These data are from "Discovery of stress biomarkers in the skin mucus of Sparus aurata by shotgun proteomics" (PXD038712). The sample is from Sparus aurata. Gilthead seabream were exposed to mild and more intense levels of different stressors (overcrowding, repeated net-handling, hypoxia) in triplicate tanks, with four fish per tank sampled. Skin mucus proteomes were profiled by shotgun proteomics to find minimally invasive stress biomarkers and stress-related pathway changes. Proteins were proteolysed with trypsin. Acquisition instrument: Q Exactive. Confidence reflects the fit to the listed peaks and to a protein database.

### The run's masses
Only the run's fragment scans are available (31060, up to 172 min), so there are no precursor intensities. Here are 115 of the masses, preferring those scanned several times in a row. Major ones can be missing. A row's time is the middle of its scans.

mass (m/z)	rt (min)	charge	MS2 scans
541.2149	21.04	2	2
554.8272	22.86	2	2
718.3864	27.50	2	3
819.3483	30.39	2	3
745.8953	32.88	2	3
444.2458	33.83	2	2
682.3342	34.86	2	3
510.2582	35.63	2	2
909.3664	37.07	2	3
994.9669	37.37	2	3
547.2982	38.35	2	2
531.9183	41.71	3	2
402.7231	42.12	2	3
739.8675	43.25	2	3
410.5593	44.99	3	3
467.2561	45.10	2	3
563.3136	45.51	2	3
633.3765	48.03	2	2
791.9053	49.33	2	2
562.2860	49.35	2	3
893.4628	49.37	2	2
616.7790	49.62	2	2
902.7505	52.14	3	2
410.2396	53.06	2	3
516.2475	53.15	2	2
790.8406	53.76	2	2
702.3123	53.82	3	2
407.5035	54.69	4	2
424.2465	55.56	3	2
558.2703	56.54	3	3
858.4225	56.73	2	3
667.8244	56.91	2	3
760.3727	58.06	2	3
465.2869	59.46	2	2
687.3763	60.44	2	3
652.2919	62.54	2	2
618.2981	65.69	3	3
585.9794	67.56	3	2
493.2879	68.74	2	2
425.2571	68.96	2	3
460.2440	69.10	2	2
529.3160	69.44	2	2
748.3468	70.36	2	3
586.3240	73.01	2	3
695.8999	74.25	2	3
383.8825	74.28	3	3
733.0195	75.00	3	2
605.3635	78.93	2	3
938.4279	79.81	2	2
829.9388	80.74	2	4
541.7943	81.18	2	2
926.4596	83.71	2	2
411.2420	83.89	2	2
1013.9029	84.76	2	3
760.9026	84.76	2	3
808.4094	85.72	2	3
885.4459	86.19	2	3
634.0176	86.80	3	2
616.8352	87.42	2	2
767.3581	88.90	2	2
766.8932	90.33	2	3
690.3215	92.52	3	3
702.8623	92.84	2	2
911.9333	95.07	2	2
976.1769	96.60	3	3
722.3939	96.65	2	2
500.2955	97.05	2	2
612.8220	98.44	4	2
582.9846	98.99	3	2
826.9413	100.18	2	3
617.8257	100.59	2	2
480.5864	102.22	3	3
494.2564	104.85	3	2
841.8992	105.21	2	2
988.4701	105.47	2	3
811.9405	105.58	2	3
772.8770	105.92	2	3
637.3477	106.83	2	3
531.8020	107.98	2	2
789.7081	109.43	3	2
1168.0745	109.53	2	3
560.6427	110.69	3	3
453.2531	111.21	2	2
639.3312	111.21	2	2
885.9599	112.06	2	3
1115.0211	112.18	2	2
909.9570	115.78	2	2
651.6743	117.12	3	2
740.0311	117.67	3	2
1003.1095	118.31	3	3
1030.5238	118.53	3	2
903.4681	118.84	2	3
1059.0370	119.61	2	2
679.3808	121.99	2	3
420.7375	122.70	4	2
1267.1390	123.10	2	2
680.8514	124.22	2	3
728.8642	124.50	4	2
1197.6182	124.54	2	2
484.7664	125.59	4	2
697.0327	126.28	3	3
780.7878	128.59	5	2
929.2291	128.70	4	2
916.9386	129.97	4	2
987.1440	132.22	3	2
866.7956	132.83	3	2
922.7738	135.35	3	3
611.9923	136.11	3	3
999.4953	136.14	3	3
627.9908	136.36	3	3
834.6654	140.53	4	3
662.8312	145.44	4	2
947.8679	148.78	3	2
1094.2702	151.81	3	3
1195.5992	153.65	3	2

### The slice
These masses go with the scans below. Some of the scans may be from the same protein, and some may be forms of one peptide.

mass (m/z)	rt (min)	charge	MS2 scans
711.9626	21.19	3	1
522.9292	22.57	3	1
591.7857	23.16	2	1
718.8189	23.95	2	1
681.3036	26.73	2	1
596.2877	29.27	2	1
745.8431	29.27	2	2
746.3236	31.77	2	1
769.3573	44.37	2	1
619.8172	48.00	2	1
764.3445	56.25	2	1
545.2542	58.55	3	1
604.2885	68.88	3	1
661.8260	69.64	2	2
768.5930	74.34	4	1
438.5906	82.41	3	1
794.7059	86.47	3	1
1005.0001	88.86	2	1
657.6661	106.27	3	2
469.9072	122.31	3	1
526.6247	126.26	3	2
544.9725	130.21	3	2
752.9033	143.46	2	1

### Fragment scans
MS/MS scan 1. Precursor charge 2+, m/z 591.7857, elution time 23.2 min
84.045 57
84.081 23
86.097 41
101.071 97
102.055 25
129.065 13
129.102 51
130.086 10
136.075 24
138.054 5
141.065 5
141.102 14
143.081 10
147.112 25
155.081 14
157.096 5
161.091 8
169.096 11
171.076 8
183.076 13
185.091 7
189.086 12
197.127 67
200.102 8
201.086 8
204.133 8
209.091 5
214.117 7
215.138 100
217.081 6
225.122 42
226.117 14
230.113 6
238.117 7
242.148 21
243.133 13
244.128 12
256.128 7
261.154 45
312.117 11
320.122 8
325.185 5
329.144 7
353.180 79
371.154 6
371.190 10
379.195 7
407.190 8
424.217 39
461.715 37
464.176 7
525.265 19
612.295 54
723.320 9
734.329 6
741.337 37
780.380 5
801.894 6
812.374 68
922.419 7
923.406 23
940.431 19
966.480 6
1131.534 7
Peaks accounted for: 84.045 immonium E-18, 84.081 immonium K-17, 86.097 immonium L/I, 101.071 immonium Q, 102.055 a(1), 129.102 y(1)-18, 130.086 y(1)-17, 136.075 immonium Y, 147.112 y(1), 161.091 ST-28 internal, 171.076 ST-18 internal, 183.076 AE-18 internal, 189.086 ST internal, 200.102 QA internal, 201.086 AE internal, 215.138 a(2), 217.081 ES internal, 225.122 b(2)-18, 242.148 LQ internal, 243.133 b(2), 244.128 y(2)-17, 261.154 y(2), 329.144 QAE internal, 353.180 b(3)-18, 371.190 b(3), 407.190 y(3)-17, 424.217 y(3), 461.715 y(8)-18^2+, 525.265 y(4), 612.295 y(5), 723.320 y(6)-18, 741.337 y(6), 812.374 y(7), 922.419 b(8), 923.406 y(8)-17, 940.431 y(8)
Matches:
1. ELQAESTYNK, near certain, 99%
Protein: Envoplakin a (evpla, A0A671YGU6)

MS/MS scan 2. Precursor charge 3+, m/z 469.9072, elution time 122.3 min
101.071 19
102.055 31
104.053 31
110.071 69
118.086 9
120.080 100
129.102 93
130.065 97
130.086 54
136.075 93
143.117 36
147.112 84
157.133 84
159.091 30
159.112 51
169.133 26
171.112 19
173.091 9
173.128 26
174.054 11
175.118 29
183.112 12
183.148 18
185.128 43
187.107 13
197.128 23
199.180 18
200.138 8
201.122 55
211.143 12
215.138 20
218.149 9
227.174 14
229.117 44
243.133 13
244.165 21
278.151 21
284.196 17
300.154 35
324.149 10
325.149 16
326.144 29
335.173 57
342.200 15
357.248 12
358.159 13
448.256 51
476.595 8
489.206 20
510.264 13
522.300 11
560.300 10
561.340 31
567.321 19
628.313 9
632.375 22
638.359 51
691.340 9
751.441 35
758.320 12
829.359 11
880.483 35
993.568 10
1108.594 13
Peaks accounted for: 104.053 immonium M, 110.071 immonium H, 129.102 y(1)-18, 130.086 y(1)-17, 136.075 immonium Y, 147.112 y(1), 159.091 immonium W, 278.151 y(2), 284.196 LLG internal, 326.144 b(3), 335.173 y(3), 448.256 y(4), 489.206 b(4), 561.340 y(5), 632.375 y(6), 758.320 b(6)-18, 829.359 b(7)-18
Matches:
1. STHYWTALLGMK, near certain, 99%
Protein: Glyoxalase domain-containing protein 4 (GLOD4, A0A671TI13)

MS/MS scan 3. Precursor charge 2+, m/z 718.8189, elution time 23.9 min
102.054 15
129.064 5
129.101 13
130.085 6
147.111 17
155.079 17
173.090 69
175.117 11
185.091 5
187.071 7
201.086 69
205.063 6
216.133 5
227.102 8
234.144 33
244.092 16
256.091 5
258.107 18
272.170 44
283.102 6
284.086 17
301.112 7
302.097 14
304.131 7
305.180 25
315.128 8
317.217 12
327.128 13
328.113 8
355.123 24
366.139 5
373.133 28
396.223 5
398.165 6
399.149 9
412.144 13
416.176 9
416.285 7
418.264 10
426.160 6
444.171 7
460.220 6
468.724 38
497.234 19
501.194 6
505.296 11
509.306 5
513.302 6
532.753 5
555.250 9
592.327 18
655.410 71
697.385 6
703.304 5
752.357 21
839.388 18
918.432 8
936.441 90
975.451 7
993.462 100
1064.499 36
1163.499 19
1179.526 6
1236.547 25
Peaks accounted for: 102.054 immonium E, 129.064 AG internal, 129.101 y(1)-18, 130.085 y(1)-17, 147.111 y(1), 155.079 GP internal, 173.090 a(2), 185.091 PS internal, 187.071 EG internal, 201.086 b(2), 216.133 y(2)-18, 234.144 y(2), 244.092 GDA internal, 258.107 b(3), 284.086 EGD-18 internal, 301.112 GDAG internal, 302.097 EGD internal, 305.180 y(3), 355.123 b(4)-18, 373.133 b(4), 416.176 a(5), 418.264 y(4), 426.160 b(5)-18, 444.171 b(5), 468.724 y(9)^2+, 497.234 y(10)^2+, 501.194 b(6), 505.296 y(5), 532.753 y(11)^2+, 592.327 y(6), 752.357 y(7), 839.388 y(8), 918.432 y(9)-18, 936.441 y(9), 975.451 y(10)-18, 993.462 y(10), 1064.499 y(11), 1179.526 y(12), 1236.547 y(13)
Matches:
1. AEGDAGPSC(cam)SSLASK, near certain, 99%
Protein: Protein phosphatase 1G (PPM1G, A0A671YMP4)

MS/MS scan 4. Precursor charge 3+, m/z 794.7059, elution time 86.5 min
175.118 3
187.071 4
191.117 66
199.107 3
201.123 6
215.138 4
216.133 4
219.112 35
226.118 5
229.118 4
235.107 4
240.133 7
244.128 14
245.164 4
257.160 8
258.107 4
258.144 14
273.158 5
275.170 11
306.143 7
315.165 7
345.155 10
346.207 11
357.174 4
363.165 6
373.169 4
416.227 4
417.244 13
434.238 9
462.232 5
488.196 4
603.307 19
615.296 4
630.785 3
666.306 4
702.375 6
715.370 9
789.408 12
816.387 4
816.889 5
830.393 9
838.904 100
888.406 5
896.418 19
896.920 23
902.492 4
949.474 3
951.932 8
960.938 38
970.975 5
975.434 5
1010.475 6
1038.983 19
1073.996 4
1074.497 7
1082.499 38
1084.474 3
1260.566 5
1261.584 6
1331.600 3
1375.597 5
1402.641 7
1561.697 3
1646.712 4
Peaks accounted for: 187.071 GE internal, 191.117 a(2), 201.123 LS internal, 219.112 b(2), 226.118 SGV-18 internal, 229.118 VE internal, 235.107 FS internal, 244.128 SGV internal, 257.160 y(2)-18, 258.107 GEA internal, 258.144 y(2)-17, 275.170 y(2), 306.143 b(3), 345.155 b(4)-18, 346.207 y(3), 357.174 VGEA internal, 363.165 b(4), 373.169 SGVE internal, 417.244 y(4), 434.238 a(5), 462.232 b(5), 603.307 y(6), 702.375 y(7), 789.408 y(8), 830.393 y(15)-17^2+, 838.904 y(15)^2+, 896.418 y(16)^2+, 896.920 y(16)^2+ isotope, 902.492 y(9), 951.932 y(17)-18^2+, 960.938 y(17)^2+, 1010.475 y(18)^2+, 1038.983 y(19)^2+, 1073.996 y(20)-17^2+, 1074.497 y(20)-17^2+ isotope, 1082.499 y(20)^2+
Matches:
1. AFSGVEDPMTREC(cam)LSVGEAAQK, near certain, 99%
Protein: Envoplakin a (evpla, A0A671YGU6)

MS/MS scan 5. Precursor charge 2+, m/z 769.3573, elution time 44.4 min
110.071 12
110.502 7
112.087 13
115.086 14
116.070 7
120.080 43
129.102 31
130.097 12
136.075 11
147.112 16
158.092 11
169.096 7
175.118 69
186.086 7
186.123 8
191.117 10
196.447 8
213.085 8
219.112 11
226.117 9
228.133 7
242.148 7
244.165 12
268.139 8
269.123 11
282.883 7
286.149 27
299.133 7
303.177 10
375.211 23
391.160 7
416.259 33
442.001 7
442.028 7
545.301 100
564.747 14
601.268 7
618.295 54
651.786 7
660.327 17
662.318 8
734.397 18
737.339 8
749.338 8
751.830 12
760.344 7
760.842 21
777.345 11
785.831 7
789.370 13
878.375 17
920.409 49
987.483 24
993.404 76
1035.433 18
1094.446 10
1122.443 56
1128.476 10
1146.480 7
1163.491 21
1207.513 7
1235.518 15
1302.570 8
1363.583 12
Peaks accounted for: 112.087 immonium R-17, 120.080 immonium F, 158.092 y(1)-17, 175.118 y(1), 191.117 a(2), 219.112 b(2), 242.148 IQ internal, 286.149 y(2)-17, 303.177 y(2), 375.211 b(3), 416.259 y(3), 545.301 y(4), 601.268 b(5)-17, 618.295 b(5), 651.786 y(10)-17^2+, 660.327 y(5), 749.338 b(6), 760.344 prec-18^2+, 760.842 prec-17^2+, 789.370 y(6), 878.375 b(7), 920.409 y(7), 993.404 b(8), 1035.433 y(8), 1094.446 a(9), 1122.443 b(9), 1163.491 y(9), 1235.518 b(10), 1302.570 y(10)-17, 1363.583 b(11)
Matches:
1. FARQDMEDEIQR, near certain, 99%
Protein: Envoplakin a (evpla, A0A671YGU6)

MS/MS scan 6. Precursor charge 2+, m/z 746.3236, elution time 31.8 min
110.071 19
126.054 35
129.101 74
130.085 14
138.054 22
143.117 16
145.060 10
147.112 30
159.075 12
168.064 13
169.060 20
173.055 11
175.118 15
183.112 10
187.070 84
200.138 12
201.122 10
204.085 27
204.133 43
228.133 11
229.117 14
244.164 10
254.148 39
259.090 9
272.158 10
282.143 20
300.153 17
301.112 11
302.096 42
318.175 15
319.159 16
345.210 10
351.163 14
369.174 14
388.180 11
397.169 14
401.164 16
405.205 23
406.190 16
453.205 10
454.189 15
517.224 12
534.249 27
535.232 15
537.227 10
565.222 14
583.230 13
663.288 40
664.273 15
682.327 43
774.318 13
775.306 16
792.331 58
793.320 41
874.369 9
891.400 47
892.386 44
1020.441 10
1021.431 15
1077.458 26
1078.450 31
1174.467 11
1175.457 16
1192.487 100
Peaks accounted for: 129.101 y(1)-18, 130.085 y(1)-17, 145.060 N(deam)G-28 internal, 147.112 y(1), 159.075 a(2), 169.060 b(2)-18, 173.055 N(deam)G internal, 187.070 b(2), 201.122 IN(deam)-28 internal, 204.133 y(2), 229.117 IN(deam) internal, 259.090 EE internal, 272.158 a(3), 282.143 b(3)-18, 300.153 b(3), 302.096 N(deam)GE internal, 318.175 y(3), 388.180 y(4)-17, 397.169 b(4)-18, 401.164 N(deam)GEV internal, 405.205 y(4), 454.189 b(5)-18, 517.224 y(5)-17, 534.249 y(5), 583.230 b(6)-18, 663.288 y(6), 774.318 y(7)-18, 775.306 y(7)-17, 792.331 y(7), 874.369 y(8)-17, 891.400 y(8), 1020.441 y(9), 1077.458 y(10), 1174.467 b(11), 1175.457 y(11)-17, 1192.487 y(11)
Matches:
1. EGIN(deam)GEVEEESNGK, toss-up, 60%
2. EGINGEVEEESN(deam)GK, long shot, 35%
The site of the modification is ambiguous.
Protein: Protein phosphatase 1G (PPM1G, A0A671YMP4)

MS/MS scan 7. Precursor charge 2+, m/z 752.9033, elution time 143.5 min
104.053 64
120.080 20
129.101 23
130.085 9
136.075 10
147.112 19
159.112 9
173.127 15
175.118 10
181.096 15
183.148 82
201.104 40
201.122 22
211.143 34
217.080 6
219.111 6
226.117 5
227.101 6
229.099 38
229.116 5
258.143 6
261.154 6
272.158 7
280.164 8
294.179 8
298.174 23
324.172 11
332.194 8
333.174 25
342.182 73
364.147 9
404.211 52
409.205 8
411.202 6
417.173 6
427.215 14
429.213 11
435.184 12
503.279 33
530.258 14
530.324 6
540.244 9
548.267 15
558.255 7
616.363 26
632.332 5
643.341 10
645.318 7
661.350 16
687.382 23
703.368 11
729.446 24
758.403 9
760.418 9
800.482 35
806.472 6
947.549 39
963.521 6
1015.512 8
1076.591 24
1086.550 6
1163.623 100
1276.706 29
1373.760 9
Peaks accounted for: 104.053 immonium M, 120.080 immonium F, 129.101 y(1)-18, 130.085 y(1)-17, 147.112 y(1), 173.127 IS-28 internal, 183.148 PI-28 internal, 201.104 a(2), 201.122 IS internal, 211.143 PI internal, 217.080 SE internal, 219.111 FA internal, 229.099 b(2), 258.143 y(2)-18, 280.164 PIS-18 internal, 298.174 PIS internal, 324.172 b(3)-18, 332.194 FAL internal, 333.174 y(3), 342.182 b(3), 364.147 SEF internal, 404.211 y(4), 411.202 b(4)-18, 427.215 PISE internal, 429.213 b(4), 435.184 SEFA internal, 503.279 y(5), 530.258 a(5), 540.244 b(5)-18, 558.255 b(5), 616.363 y(6), 645.318 PISEFA internal, 687.382 y(13)^2+, 729.446 y(7), 800.482 y(8), 947.549 y(9), 1076.591 y(10), 1163.623 y(11), 1276.706 y(12), 1373.760 y(13)
Matches:
1. MPISEFALLVAGEK, very likely, 90%
Protein: Envoplakin a (evpla, A0A671YGU6)

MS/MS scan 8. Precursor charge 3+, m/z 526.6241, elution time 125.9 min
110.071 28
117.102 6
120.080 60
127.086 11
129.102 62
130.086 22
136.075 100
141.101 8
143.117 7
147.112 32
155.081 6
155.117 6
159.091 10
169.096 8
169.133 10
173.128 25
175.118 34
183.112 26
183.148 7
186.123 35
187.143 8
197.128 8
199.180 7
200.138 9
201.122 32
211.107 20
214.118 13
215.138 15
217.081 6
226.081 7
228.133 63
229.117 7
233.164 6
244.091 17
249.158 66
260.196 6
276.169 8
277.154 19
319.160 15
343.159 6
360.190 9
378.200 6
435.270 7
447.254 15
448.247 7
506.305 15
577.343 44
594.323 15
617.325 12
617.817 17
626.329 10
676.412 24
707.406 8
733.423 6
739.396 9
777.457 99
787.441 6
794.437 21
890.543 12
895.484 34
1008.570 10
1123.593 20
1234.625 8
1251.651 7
Peaks accounted for: 120.080 immonium F, 129.102 y(1)-18, 130.086 y(1)-17, 147.112 y(1), 200.138 a(2), 211.107 b(2)-17, 228.133 b(2), 319.160 y(3), 343.159 VQD internal, 447.254 y(4), 448.247 y(8)^2+, 594.323 y(5), 617.325 y(11)-18^2+, 617.817 y(11)-17^2+, 626.329 y(11)^2+, 707.406 y(6), 794.437 y(7), 895.484 y(8), 1008.570 y(9), 1123.593 y(10), 1234.625 y(11)-17, 1251.651 y(11)
Matches:
1. INVQDITSLFKGDK, near certain, 99%
Protein: Caspase-6 (CASP6, A0A671WSW7)

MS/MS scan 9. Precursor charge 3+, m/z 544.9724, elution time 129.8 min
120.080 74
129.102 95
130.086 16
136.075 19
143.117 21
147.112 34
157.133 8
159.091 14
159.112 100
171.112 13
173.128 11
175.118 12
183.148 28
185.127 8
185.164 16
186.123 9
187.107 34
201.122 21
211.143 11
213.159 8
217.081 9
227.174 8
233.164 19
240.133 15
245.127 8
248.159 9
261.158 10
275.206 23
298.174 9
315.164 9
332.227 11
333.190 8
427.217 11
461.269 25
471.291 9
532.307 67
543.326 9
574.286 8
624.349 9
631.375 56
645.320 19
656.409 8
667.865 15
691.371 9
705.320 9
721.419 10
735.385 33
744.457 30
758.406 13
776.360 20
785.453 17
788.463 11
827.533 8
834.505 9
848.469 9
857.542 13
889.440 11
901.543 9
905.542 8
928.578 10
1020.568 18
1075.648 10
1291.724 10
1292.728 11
Compared with scan 7, this peptide measures about 128.10 Da heavier. Shared peaks include scan 7's y(1). Moved by the same mass: scan 7's y(3) to 461.269 (y(4) here), y(4) to 532.307 (y(5) here), y(5) to 631.375 (y(6) here), y(6) to 744.457 (y(7) here), y(7) to 857.542 (y(8) here).
Peaks accounted for: 120.080 immonium F, 129.102 y(1)-18, 130.086 y(1)-17, 147.112 y(1), 275.206 y(2), 298.174 PIS internal, 315.164 GEK internal, 427.217 PISE internal, 461.269 y(4), 532.307 y(5), 574.286 PISEF internal, 631.375 y(6), 645.320 PISEFA internal, 705.320 b(6), 735.385 b(14)-17^2+, 744.457 y(7), 776.360 b(7), 857.542 y(8), 889.440 b(8), 928.578 y(9), 1075.648 y(10), 1291.724 y(12), 1292.728 y(12) isotope
Matches:
1. MPISEFALLVAGEKK, near certain, 99%
Protein: Envoplakin a (evpla, A0A671YGU6)

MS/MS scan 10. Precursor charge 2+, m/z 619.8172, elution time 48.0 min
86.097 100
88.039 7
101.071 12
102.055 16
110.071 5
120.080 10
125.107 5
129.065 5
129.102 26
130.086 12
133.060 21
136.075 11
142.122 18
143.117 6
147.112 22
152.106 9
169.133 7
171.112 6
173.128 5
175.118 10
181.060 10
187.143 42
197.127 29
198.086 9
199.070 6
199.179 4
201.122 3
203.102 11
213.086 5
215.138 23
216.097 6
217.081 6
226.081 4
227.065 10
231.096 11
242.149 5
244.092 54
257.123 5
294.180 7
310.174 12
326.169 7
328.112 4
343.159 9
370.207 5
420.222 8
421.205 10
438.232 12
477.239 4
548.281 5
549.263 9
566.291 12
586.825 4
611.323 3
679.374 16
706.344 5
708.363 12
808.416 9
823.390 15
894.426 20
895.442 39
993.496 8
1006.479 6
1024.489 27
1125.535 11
Peaks accounted for: 86.097 immonium L/I, 101.071 immonium Q, 102.055 immonium E, 129.102 y(1)-18, 130.086 y(1)-17, 136.075 immonium Y, 147.112 y(1), 187.143 a(2), 197.127 b(2)-18, 199.070 ES-18 internal, 203.102 TE-28 internal, 213.086 TE-18 internal, 215.138 b(2), 217.081 ES internal, 231.096 TE internal, 242.149 LQ internal, 257.123 QQ internal, 310.174 y(2), 326.169 b(3)-18, 370.207 LQQ internal, 420.222 y(3)-18, 421.205 y(3)-17, 438.232 y(3), 548.281 y(4)-18, 549.263 y(4)-17, 566.291 y(4), 679.374 y(5), 808.416 y(6), 895.442 y(7), 1006.479 y(8)-18, 1024.489 y(8), 1125.535 y(9)
Matches:
1. LTESELQQYK, near certain, 99%
Protein: Envoplakin a (evpla, A0A671YGU6)

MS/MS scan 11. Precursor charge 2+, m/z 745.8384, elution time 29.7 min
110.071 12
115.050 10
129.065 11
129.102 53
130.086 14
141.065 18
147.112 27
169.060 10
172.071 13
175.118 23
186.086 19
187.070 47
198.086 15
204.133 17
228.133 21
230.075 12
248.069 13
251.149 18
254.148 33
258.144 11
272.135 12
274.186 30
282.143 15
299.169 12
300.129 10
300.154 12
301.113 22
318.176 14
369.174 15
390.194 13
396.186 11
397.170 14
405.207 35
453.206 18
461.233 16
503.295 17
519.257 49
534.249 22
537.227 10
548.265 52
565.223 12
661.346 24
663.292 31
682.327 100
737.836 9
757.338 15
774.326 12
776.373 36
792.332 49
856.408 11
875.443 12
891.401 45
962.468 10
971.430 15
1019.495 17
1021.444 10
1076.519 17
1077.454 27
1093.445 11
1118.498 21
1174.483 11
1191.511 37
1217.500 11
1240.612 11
Peaks accounted for: 129.102 y(1)-18, 130.086 y(1)-17, 147.112 y(1), 169.060 b(2)-18, 187.070 b(2), 204.133 y(2), 282.143 b(3)-18, 300.154 b(3), 301.113 NGE internal, 318.176 y(3), 396.186 b(4)-18, 397.170 b(4)-17, 405.207 y(4), 453.206 b(5)-18, 534.249 y(5), 663.292 y(6), 774.326 y(7)-18, 792.332 y(7), 891.401 y(8), 1174.483 y(11)-17, 1191.511 y(11)
Matches:
1. EGINGEVEEESNGK, very likely, 90%
Protein: Protein phosphatase 1G (PPM1G, A0A671YMP4)

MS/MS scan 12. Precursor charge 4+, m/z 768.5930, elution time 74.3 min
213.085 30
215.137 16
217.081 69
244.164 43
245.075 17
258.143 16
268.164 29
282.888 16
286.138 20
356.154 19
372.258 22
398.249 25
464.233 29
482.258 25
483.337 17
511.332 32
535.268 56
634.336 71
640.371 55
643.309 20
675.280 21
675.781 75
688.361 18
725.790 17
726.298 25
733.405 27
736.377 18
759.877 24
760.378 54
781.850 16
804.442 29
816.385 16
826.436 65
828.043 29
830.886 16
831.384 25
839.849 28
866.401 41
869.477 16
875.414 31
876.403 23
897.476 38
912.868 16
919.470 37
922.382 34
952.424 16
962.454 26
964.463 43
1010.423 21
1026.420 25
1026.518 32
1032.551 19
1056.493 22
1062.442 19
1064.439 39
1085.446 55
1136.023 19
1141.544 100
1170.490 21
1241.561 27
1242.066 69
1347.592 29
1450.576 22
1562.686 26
Peaks accounted for: 217.081 b(2), 258.143 y(2)-18, 286.138 STP internal, 464.233 y(4), 535.268 y(5), 634.336 y(6), 733.405 y(7), 804.442 y(8), 828.043 y(24)^3+, 919.470 y(9), 952.424 y(29)^3+, 1032.551 y(10), 1056.493 y(20)^2+, 1241.561 y(24)^2+, 1242.066 y(24)^2+ isotope
Matches:
1. SEGGASTPDSAPDRSHDADADLDAVVASTEK, very likely, 90%
Protein: Osteoclast-stimulating factor 1 (sh3kbp1, A0A671XDA1)

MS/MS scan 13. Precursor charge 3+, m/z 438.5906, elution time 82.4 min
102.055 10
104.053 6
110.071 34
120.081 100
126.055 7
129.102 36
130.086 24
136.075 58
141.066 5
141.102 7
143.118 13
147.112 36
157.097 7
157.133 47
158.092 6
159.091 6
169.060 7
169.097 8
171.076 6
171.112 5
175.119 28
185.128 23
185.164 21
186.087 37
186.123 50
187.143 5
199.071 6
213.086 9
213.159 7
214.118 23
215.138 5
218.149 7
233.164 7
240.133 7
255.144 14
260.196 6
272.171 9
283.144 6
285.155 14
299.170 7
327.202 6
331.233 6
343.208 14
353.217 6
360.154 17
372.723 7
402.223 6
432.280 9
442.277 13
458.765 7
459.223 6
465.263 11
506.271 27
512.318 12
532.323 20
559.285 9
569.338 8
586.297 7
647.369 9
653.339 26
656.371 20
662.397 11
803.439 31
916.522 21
Peaks accounted for: 110.071 immonium H, 120.081 immonium F, 129.102 y(1)-18, 130.086 y(1)-17, 147.112 y(1), 157.133 a(2), 185.128 b(2), 218.149 y(2), 285.155 ANV internal, 299.170 b(3), 327.202 NVL internal, 331.233 y(3), 402.223 y(7)^2+, 432.280 y(4), 458.765 y(8)^2+, 569.338 y(5), 656.371 y(6), 803.439 y(7), 916.522 y(8)
Matches:
1. LANVLFSHTLAK, near certain, 99%
Protein: Retinol dehydrogenase 12, like (rdh12l, A0A671WKX3)

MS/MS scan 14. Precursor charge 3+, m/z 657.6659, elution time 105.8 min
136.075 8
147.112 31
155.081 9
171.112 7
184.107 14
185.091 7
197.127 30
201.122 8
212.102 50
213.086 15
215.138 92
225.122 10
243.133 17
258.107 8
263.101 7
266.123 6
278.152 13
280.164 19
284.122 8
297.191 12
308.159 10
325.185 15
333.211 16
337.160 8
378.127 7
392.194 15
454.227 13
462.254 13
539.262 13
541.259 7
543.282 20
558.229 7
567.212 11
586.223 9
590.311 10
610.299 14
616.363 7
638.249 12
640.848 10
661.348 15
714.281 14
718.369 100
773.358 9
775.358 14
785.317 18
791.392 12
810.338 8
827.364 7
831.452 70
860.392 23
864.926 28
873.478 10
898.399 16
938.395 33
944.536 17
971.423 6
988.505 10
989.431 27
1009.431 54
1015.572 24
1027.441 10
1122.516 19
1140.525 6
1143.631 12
Peaks accounted for: 147.112 y(1), 171.112 LG internal, 215.138 a(2), 225.122 b(2)-18, 243.133 b(2), 258.107 QE internal, 263.101 FD internal, 266.123 HQ internal, 333.211 y(3), 337.160 AHQ internal, 378.127 FDD internal, 462.254 y(4), 590.311 y(5), 640.848 y(12)^2+, 661.348 y(6), 718.369 y(7), 791.392 y(15)^2+, 810.338 b(7)-18, 831.452 y(8), 864.926 y(16)^2+, 938.395 b(8)-18, 944.536 y(9), 1009.431 b(9)-18, 1015.572 y(10), 1027.441 b(9), 1122.516 b(10)-18, 1140.525 b(10), 1143.631 y(11)
Matches:
1. ELFDDAHQAILGAQESVK, near certain, 99%
Protein: glutathione transferase (gstt1b, A0A671UWT7)

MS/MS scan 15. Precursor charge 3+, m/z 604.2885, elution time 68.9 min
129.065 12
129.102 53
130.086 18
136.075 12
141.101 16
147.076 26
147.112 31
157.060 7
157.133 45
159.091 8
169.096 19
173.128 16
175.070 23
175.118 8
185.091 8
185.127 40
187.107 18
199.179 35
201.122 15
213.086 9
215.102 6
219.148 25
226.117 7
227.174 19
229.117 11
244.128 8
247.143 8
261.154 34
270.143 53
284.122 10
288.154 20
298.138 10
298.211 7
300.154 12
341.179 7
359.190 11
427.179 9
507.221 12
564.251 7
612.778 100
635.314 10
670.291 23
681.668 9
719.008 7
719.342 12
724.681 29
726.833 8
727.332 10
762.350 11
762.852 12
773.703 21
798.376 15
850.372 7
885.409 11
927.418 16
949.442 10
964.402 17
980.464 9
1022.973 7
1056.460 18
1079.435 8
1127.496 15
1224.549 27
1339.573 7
Peaks accounted for: 129.102 y(1)-18, 130.086 y(1)-17, 136.075 immonium Y, 141.101 PA-28 internal, 147.076 a(2), 147.112 y(1), 157.060 b(2)-18, 157.133 LA-28 internal, 169.096 PA internal, 173.128 SL-28 internal, 175.070 b(2), 185.091 DP-28 internal, 185.127 LA internal, 201.122 SL internal, 213.086 DP internal, 229.117 LD internal, 244.128 y(2)-17, 261.154 y(2), 270.143 b(3)-18, 284.122 DPA internal, 288.154 b(3), 298.138 PAE internal, 298.211 LAL internal, 300.154 ALD internal, 341.179 b(4)-18, 359.190 b(4), 427.179 PAEE internal, 507.221 y(4), 564.251 y(9)^2+, 612.778 y(10)^2+, 635.314 y(5), 670.291 y(11)^2+, 726.833 y(12)^2+, 727.332 y(12)^2+ isotope, 762.350 y(13)^2+, 762.852 y(13)^2+ isotope, 798.376 y(6), 927.418 y(7), 1056.460 y(8), 1127.496 y(9), 1224.549 y(10), 1339.573 y(11)
Matches:
1. SSLALDPAEEYKMDNK, near certain, 99%
Protein: Caspase-6 (CASP6, A0A671WSW7)

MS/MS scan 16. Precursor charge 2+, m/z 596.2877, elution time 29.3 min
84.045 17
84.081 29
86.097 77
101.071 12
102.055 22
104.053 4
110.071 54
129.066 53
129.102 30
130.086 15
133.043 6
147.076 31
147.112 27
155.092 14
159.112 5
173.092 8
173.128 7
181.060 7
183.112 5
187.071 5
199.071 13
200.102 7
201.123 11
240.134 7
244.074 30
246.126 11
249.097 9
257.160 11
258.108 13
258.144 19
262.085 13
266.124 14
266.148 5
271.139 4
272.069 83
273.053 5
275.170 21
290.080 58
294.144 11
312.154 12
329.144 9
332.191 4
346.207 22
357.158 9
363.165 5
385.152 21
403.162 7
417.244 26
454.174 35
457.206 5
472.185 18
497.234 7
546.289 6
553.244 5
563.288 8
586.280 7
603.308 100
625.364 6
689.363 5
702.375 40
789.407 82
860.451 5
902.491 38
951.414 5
Against scan 4, this peptide measures about 1190.54 Da lighter. Shared peaks include scan 4's y(2), y(3), y(4), y(6), y(7), y(8) and y(9).
Peaks accounted for: 84.045 immonium E-18, 84.081 immonium K-17, 86.097 immonium L/I, 101.071 immonium Q, 102.055 a(1), 129.102 y(1)-18, 130.086 y(1)-17, 133.043 immonium C(cam), 147.112 y(1), 173.128 LS-28 internal, 183.112 LS-18 internal, 187.071 GE internal, 200.102 AQ internal, 201.123 LS internal, 257.160 y(2)-18, 258.108 GEA internal, 258.144 y(2)-17, 262.085 a(2), 271.139 AAQ internal, 272.069 b(2)-18, 275.170 y(2), 290.080 b(2), 329.144 GEAA internal, 346.207 y(3), 385.152 b(3)-18, 403.162 b(3), 417.244 y(4), 472.185 b(4)-18, 546.289 y(5), 586.280 y(6)-17, 603.308 y(6), 702.375 y(7), 789.407 y(8), 902.491 y(9)
Matches:
1. EC(cam)LSVGEAAQK, near certain, 99%
Protein: Envoplakin a (evpla, A0A671YGU6)

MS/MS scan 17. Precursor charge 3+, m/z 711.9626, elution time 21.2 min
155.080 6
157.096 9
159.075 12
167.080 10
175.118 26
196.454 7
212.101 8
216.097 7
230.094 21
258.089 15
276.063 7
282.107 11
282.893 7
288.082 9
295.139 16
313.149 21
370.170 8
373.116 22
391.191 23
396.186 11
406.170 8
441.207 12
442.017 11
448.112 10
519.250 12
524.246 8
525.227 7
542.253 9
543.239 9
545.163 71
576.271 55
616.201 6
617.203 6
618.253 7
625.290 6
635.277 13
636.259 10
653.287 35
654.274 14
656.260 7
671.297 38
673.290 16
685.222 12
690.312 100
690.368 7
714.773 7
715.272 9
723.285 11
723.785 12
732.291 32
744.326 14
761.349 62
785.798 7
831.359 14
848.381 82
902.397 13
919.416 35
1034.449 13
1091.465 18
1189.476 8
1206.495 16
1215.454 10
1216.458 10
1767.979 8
Peaks accounted for: 155.080 GP internal, 159.075 AS internal, 175.118 y(1), 216.097 SQ internal, 230.094 PC(cam)-28 internal, 258.089 PC(cam) internal, 276.063 C(cam)D internal, 288.082 DGD internal, 295.139 b(4)-18, 313.149 b(4), 370.170 GPSQ internal, 373.116 PC(cam)D internal, 391.191 y(3), 441.207 b(5), 448.112 C(cam)DGD internal, 519.250 y(4), 524.246 b(6)-18, 525.227 b(6)-17, 542.253 b(6), 543.239 PSQTE internal, 545.163 PC(cam)DGD internal, 576.271 y(5), 616.201 PC(cam)DGDA internal, 653.287 b(7)-18, 654.274 b(7)-17, 671.297 b(7), 673.290 y(6)-17, 690.312 y(6), 723.285 y(14)-18^2+, 723.785 y(14)-18^2+ isotope, 732.291 y(14)^2+, 744.326 y(7)-17, 761.349 y(7), 831.359 y(8)-17, 848.381 y(8), 902.397 y(9)-17, 919.416 y(9), 1034.449 y(10), 1091.465 y(11), 1189.476 y(12)-17, 1206.495 y(12), 1215.454 b(12), 1216.458 b(12) isotope
Matches:
1. AGPSQTEPC(cam)DGDASANGQSER, near certain, 99%
Protein: ubiquitinyl hydrolase 1 (USP11, A0A671YX24)

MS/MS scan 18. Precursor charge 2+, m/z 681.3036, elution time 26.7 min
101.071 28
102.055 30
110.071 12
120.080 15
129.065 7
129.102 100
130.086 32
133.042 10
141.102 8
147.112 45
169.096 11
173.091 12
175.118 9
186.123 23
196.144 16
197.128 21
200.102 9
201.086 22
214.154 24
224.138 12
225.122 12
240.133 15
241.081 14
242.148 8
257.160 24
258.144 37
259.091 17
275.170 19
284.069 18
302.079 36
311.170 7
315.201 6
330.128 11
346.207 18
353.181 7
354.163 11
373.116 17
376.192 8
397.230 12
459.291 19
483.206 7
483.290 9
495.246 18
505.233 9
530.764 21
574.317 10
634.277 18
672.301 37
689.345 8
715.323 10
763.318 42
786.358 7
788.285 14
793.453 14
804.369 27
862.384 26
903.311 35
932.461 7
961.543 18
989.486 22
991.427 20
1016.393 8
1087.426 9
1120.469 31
Peaks accounted for: 101.071 immonium Q, 129.102 y(1)-18, 130.086 y(1)-17, 147.112 y(1), 200.102 AAG internal, 257.160 y(2)-18, 258.144 y(2)-17, 275.170 y(2), 284.069 b(3)-18, 302.079 b(3), 346.207 y(3), 373.116 b(4), 459.291 y(4), 495.246 y(9)^2+, 530.764 y(10)^2+, 574.317 y(5), 672.301 prec-18^2+, 689.345 y(6), 786.358 y(7)-18, 788.285 b(8), 804.369 y(7), 903.311 b(9), 932.461 y(8), 989.486 y(9), 1016.393 b(10), 1087.426 b(11)
Matches:
1. C(pyrocam)SAAGKDDDLAQK, likely, 70%
Protein: Retinol dehydrogenase 12, like (rdh12l, A0A671WKX3), if the peptide is right

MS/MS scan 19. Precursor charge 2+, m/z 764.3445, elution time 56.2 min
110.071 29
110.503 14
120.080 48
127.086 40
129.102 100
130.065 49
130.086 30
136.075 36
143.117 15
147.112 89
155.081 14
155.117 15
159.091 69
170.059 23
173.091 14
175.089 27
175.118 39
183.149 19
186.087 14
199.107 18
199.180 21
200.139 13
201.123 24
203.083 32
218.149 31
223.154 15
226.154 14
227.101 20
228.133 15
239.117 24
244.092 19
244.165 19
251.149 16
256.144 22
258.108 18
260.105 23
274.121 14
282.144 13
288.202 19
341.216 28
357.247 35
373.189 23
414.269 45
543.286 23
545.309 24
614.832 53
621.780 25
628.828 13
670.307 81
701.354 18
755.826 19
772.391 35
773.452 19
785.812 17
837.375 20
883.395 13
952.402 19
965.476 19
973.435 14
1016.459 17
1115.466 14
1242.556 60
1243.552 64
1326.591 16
Peaks accounted for: 120.080 immonium F, 129.102 y(1)-18, 130.086 y(1)-17, 147.112 y(1), 159.091 immonium W, 175.089 a(2), 200.139 y(2)-18, 201.123 y(2)-17, 203.083 b(2), 218.149 y(2), 274.121 b(3), 755.826 prec-17^2+
Matches:
1. AMAEDKSDEWFAK, very likely, 90%
Protein: Glyoxalase domain-containing protein 4 (GLOD4, A0A671TI13)
Probably mixed in: WPPEEDASAPEAAR, 2+, precursor 763.35. Ions: 175.118 y(1), 543.286 y(5), 701.354 y(7), 772.391 y(8), 1016.459 y(10), 1242.556 y(12)

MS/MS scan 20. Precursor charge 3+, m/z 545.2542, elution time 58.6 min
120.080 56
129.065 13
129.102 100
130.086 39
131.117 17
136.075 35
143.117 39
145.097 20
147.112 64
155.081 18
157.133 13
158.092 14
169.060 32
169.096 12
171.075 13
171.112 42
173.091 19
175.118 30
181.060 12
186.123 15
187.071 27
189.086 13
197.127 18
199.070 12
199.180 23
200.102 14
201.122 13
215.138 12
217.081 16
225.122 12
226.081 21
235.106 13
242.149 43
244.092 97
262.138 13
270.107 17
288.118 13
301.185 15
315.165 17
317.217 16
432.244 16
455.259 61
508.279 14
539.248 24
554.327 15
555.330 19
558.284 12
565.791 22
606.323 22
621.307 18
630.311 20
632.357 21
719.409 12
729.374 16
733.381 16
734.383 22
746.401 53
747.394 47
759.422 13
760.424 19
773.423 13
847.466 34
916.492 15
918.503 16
Peaks accounted for: 129.102 y(1)-18, 130.086 y(1)-17, 147.112 y(1), 226.081 b(2)-18, 244.092 b(2), 262.138 y(2), 508.279 y(8)^2+, 539.248 prec-18^3+, 565.791 y(9)^2+, 621.307 y(10)-18^2+, 630.311 y(10)^2+, 773.423 y(6)
Matches:
1. QDMEDEIQRINDK, near certain, 99%
Protein: Envoplakin a (evpla, A0A671YGU6)

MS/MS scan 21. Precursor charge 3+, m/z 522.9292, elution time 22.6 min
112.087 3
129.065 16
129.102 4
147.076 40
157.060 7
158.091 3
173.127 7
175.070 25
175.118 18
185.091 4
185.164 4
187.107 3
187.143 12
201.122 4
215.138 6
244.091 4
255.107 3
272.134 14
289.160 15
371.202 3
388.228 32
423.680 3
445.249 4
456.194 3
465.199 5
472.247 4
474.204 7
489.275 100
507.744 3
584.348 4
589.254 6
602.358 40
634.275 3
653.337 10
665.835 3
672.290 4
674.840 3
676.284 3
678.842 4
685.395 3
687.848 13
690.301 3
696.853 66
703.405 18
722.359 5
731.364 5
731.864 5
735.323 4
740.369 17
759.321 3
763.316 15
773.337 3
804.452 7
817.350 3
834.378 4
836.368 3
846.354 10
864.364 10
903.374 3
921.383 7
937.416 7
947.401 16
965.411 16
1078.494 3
Peaks accounted for: 112.087 immonium R-17, 147.076 a(2), 157.060 b(2)-18, 158.091 y(1)-17, 173.127 TV-28 internal, 175.070 b(2), 175.118 y(1), 187.143 TL-28 internal, 201.122 TV internal, 215.138 TL internal, 244.091 b(3)-18, 272.134 y(2)-17, 289.160 y(2), 371.202 y(3)-17, 388.228 y(3), 423.680 b(8)-18^2+, 472.247 y(4)-17, 474.204 b(9)-18^2+, 489.275 y(4), 584.348 y(5)-18, 602.358 y(5), 634.275 b(6), 653.337 y(11)^2+, 685.395 y(6)-18, 687.848 y(12)-18^2+, 696.853 y(12)^2+, 703.405 y(6), 731.364 y(13)-18^2+, 731.864 y(13)-18^2+ isotope, 735.323 a(7), 740.369 y(13)^2+, 763.316 b(7), 804.452 y(7), 836.368 a(8), 846.354 b(8)-18, 864.364 b(8), 937.416 a(9), 947.401 b(9)-18, 965.411 b(9), 1078.494 b(10)
Matches:
1. SSSSREETTLTVNR, near certain, 99%
Protein: Envoplakin a (evpla, A0A671YGU6)

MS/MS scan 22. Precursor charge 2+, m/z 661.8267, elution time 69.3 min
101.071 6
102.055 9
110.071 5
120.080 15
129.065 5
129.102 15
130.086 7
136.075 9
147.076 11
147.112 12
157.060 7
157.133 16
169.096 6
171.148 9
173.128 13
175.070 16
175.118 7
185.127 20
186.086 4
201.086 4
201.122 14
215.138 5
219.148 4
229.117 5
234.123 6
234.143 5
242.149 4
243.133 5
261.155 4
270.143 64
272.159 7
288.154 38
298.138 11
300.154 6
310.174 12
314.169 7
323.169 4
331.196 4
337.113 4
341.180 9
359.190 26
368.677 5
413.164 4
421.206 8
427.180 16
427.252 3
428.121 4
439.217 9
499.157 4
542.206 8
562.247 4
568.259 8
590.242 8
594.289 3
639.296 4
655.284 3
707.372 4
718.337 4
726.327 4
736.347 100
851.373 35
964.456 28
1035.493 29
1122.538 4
Compared with scan 15, this peptide measures about 488.20 Da lighter. Recurring here: that scan's b(2), b(3), b(4) and y(1). Shifted by that mass: scan 15's y(6) to 310.174 (y(2) here), y(7) to 439.217 (y(3) here), y(8) to 568.259 (y(4) here), y(9) to 639.296 (y(5) here), y(10) to 736.347 (y(6) here).
Peaks accounted for: 102.055 immonium E, 129.102 y(1)-18, 130.086 y(1)-17, 136.075 immonium Y, 147.076 a(2), 147.112 y(1), 157.060 b(2)-18, 157.133 LA-28 internal, 169.096 PA internal, 173.128 SL-28 internal, 175.070 b(2), 185.127 LA internal, 201.086 AE internal, 201.122 SL internal, 229.117 LD internal, 270.143 b(3)-18, 272.159 SLA internal, 288.154 b(3), 298.138 PAE internal, 300.154 ALD internal, 310.174 y(2), 331.196 a(4), 341.180 b(4)-18, 359.190 b(4), 368.677 y(6)^2+, 413.164 DPAE internal, 421.206 y(3)-18, 427.180 PAEE internal, 439.217 y(3), 568.259 y(4), 590.242 PAEEY internal, 639.296 y(5), 718.337 y(6)-18, 736.347 y(6), 851.373 y(7), 964.456 y(8), 1035.493 y(9)
Matches:
1. SSLALDPAEEYK, near certain, 99%
Protein: Caspase-6 (CASP6, A0A671WSW7)

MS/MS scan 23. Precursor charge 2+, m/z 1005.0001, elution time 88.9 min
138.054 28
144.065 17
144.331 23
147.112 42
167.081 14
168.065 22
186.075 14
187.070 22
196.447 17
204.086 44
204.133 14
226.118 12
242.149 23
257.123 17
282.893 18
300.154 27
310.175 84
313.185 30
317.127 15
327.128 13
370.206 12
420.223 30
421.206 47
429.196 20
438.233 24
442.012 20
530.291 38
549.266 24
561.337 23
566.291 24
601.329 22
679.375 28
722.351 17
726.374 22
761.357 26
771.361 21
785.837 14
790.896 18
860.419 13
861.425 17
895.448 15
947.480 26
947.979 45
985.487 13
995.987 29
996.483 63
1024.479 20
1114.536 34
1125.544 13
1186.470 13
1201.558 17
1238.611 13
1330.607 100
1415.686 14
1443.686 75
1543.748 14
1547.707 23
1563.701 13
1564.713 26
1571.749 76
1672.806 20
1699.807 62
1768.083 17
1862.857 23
Against scan 10, this peptide measures about 770.37 Da heavier. Shared peaks include that scan's y(1), y(2), y(3), y(4), y(5), y(7) and y(9). Shifted by that mass: that scan's b(2) to 985.487 (b(9) here).
Peaks accounted for: 147.112 y(1), 187.070 b(2), 242.149 LQ internal, 257.123 QQ internal, 300.154 b(3), 310.175 y(2), 370.206 LQQ internal, 420.223 y(3)-18, 421.206 y(3)-17, 429.196 b(4), 438.233 y(3), 549.266 y(4)-17, 566.291 y(4), 679.375 y(5), 722.351 b(13)^2+, 726.374 y(12)^2+, 771.361 b(7), 790.896 y(13)^2+, 895.448 y(7), 947.480 y(16)^2+, 947.979 y(16)^2+ isotope, 985.487 b(9), 995.987 prec-18^2+, 996.483 prec-17^2+, 1114.536 b(10), 1125.544 y(9), 1201.558 b(11), 1238.611 y(10), 1330.607 b(12), 1415.686 a(13), 1443.686 b(13), 1543.748 a(14), 1571.749 b(14), 1699.807 b(15), 1862.857 b(16)
Matches:
1. DALEEGRLTESELQQYK, very likely, 90%
Protein: Envoplakin a (evpla, A0A671YGU6)

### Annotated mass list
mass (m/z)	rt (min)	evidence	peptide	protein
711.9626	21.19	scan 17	AGPSQTEPC(cam)DGDASANGQSER	USP11
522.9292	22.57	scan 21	SSSSREETTLTVNR	evpla
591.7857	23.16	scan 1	ELQAESTYNK	evpla
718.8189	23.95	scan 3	AEGDAGPSC(cam)SSLASK	PPM1G
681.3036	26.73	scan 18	C(pyrocam)SAAGKDDDLAQK (uncertain)	rdh12l, if the peptide is right
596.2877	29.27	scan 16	EC(cam)LSVGEAAQK	evpla
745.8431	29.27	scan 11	EGINGEVEEESNGK	PPM1G
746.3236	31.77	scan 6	EGIN(deam)GEVEEESNGK (site uncertain)	PPM1G
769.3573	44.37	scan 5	FARQDMEDEIQR	evpla
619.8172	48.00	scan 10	LTESELQQYK	evpla
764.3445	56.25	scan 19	AMAEDKSDEWFAK	GLOD4
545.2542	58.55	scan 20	QDMEDEIQRINDK	evpla
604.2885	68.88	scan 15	SSLALDPAEEYKMDNK	CASP6
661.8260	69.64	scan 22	SSLALDPAEEYK	CASP6
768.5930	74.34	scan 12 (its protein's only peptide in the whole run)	SEGGASTPDSAPDRSHDADADLDAVVASTEK	sh3kbp1 (rests on one peptide)
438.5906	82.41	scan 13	LANVLFSHTLAK	rdh12l
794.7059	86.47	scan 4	AFSGVEDPMTREC(cam)LSVGEAAQK	evpla
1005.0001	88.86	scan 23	DALEEGRLTESELQQYK	evpla
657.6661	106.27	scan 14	ELFDDAHQAILGAQESVK	gstt1b
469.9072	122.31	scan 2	STHYWTALLGMK	GLOD4
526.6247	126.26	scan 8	INVQDITSLFKGDK	CASP6
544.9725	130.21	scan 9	MPISEFALLVAGEKK	evpla
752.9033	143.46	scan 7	MPISEFALLVAGEK	evpla

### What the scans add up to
- Scans 1, 4, 5, 7, 9, 10, 16, 20, 21 and 23: 10 peptides of Envoplakin a (evpla, A0A671YGU6). These scans cover residues 1521-1536, 1545-1558, 1723-1739, 1743-1757, 1861-1882 and 1930-1939 of its 1991 residues.
- Scans 2 and 19: 2 peptides of Glyoxalase domain-containing protein 4 (GLOD4, A0A671TI13). These scans cover residues 189-200 and 316-328 of its 336 residues.
- Scans 3, 6 and 11: 2 peptides of Protein phosphatase 1G (PPM1G, A0A671YMP4). These scans cover residues 197-210 and 254-268 of its 561 residues.
- Scans 8, 15 and 22: 3 peptides of Caspase-6 (CASP6, A0A671WSW7). These scans cover residues 51-66 and 158-171 of its 313 residues.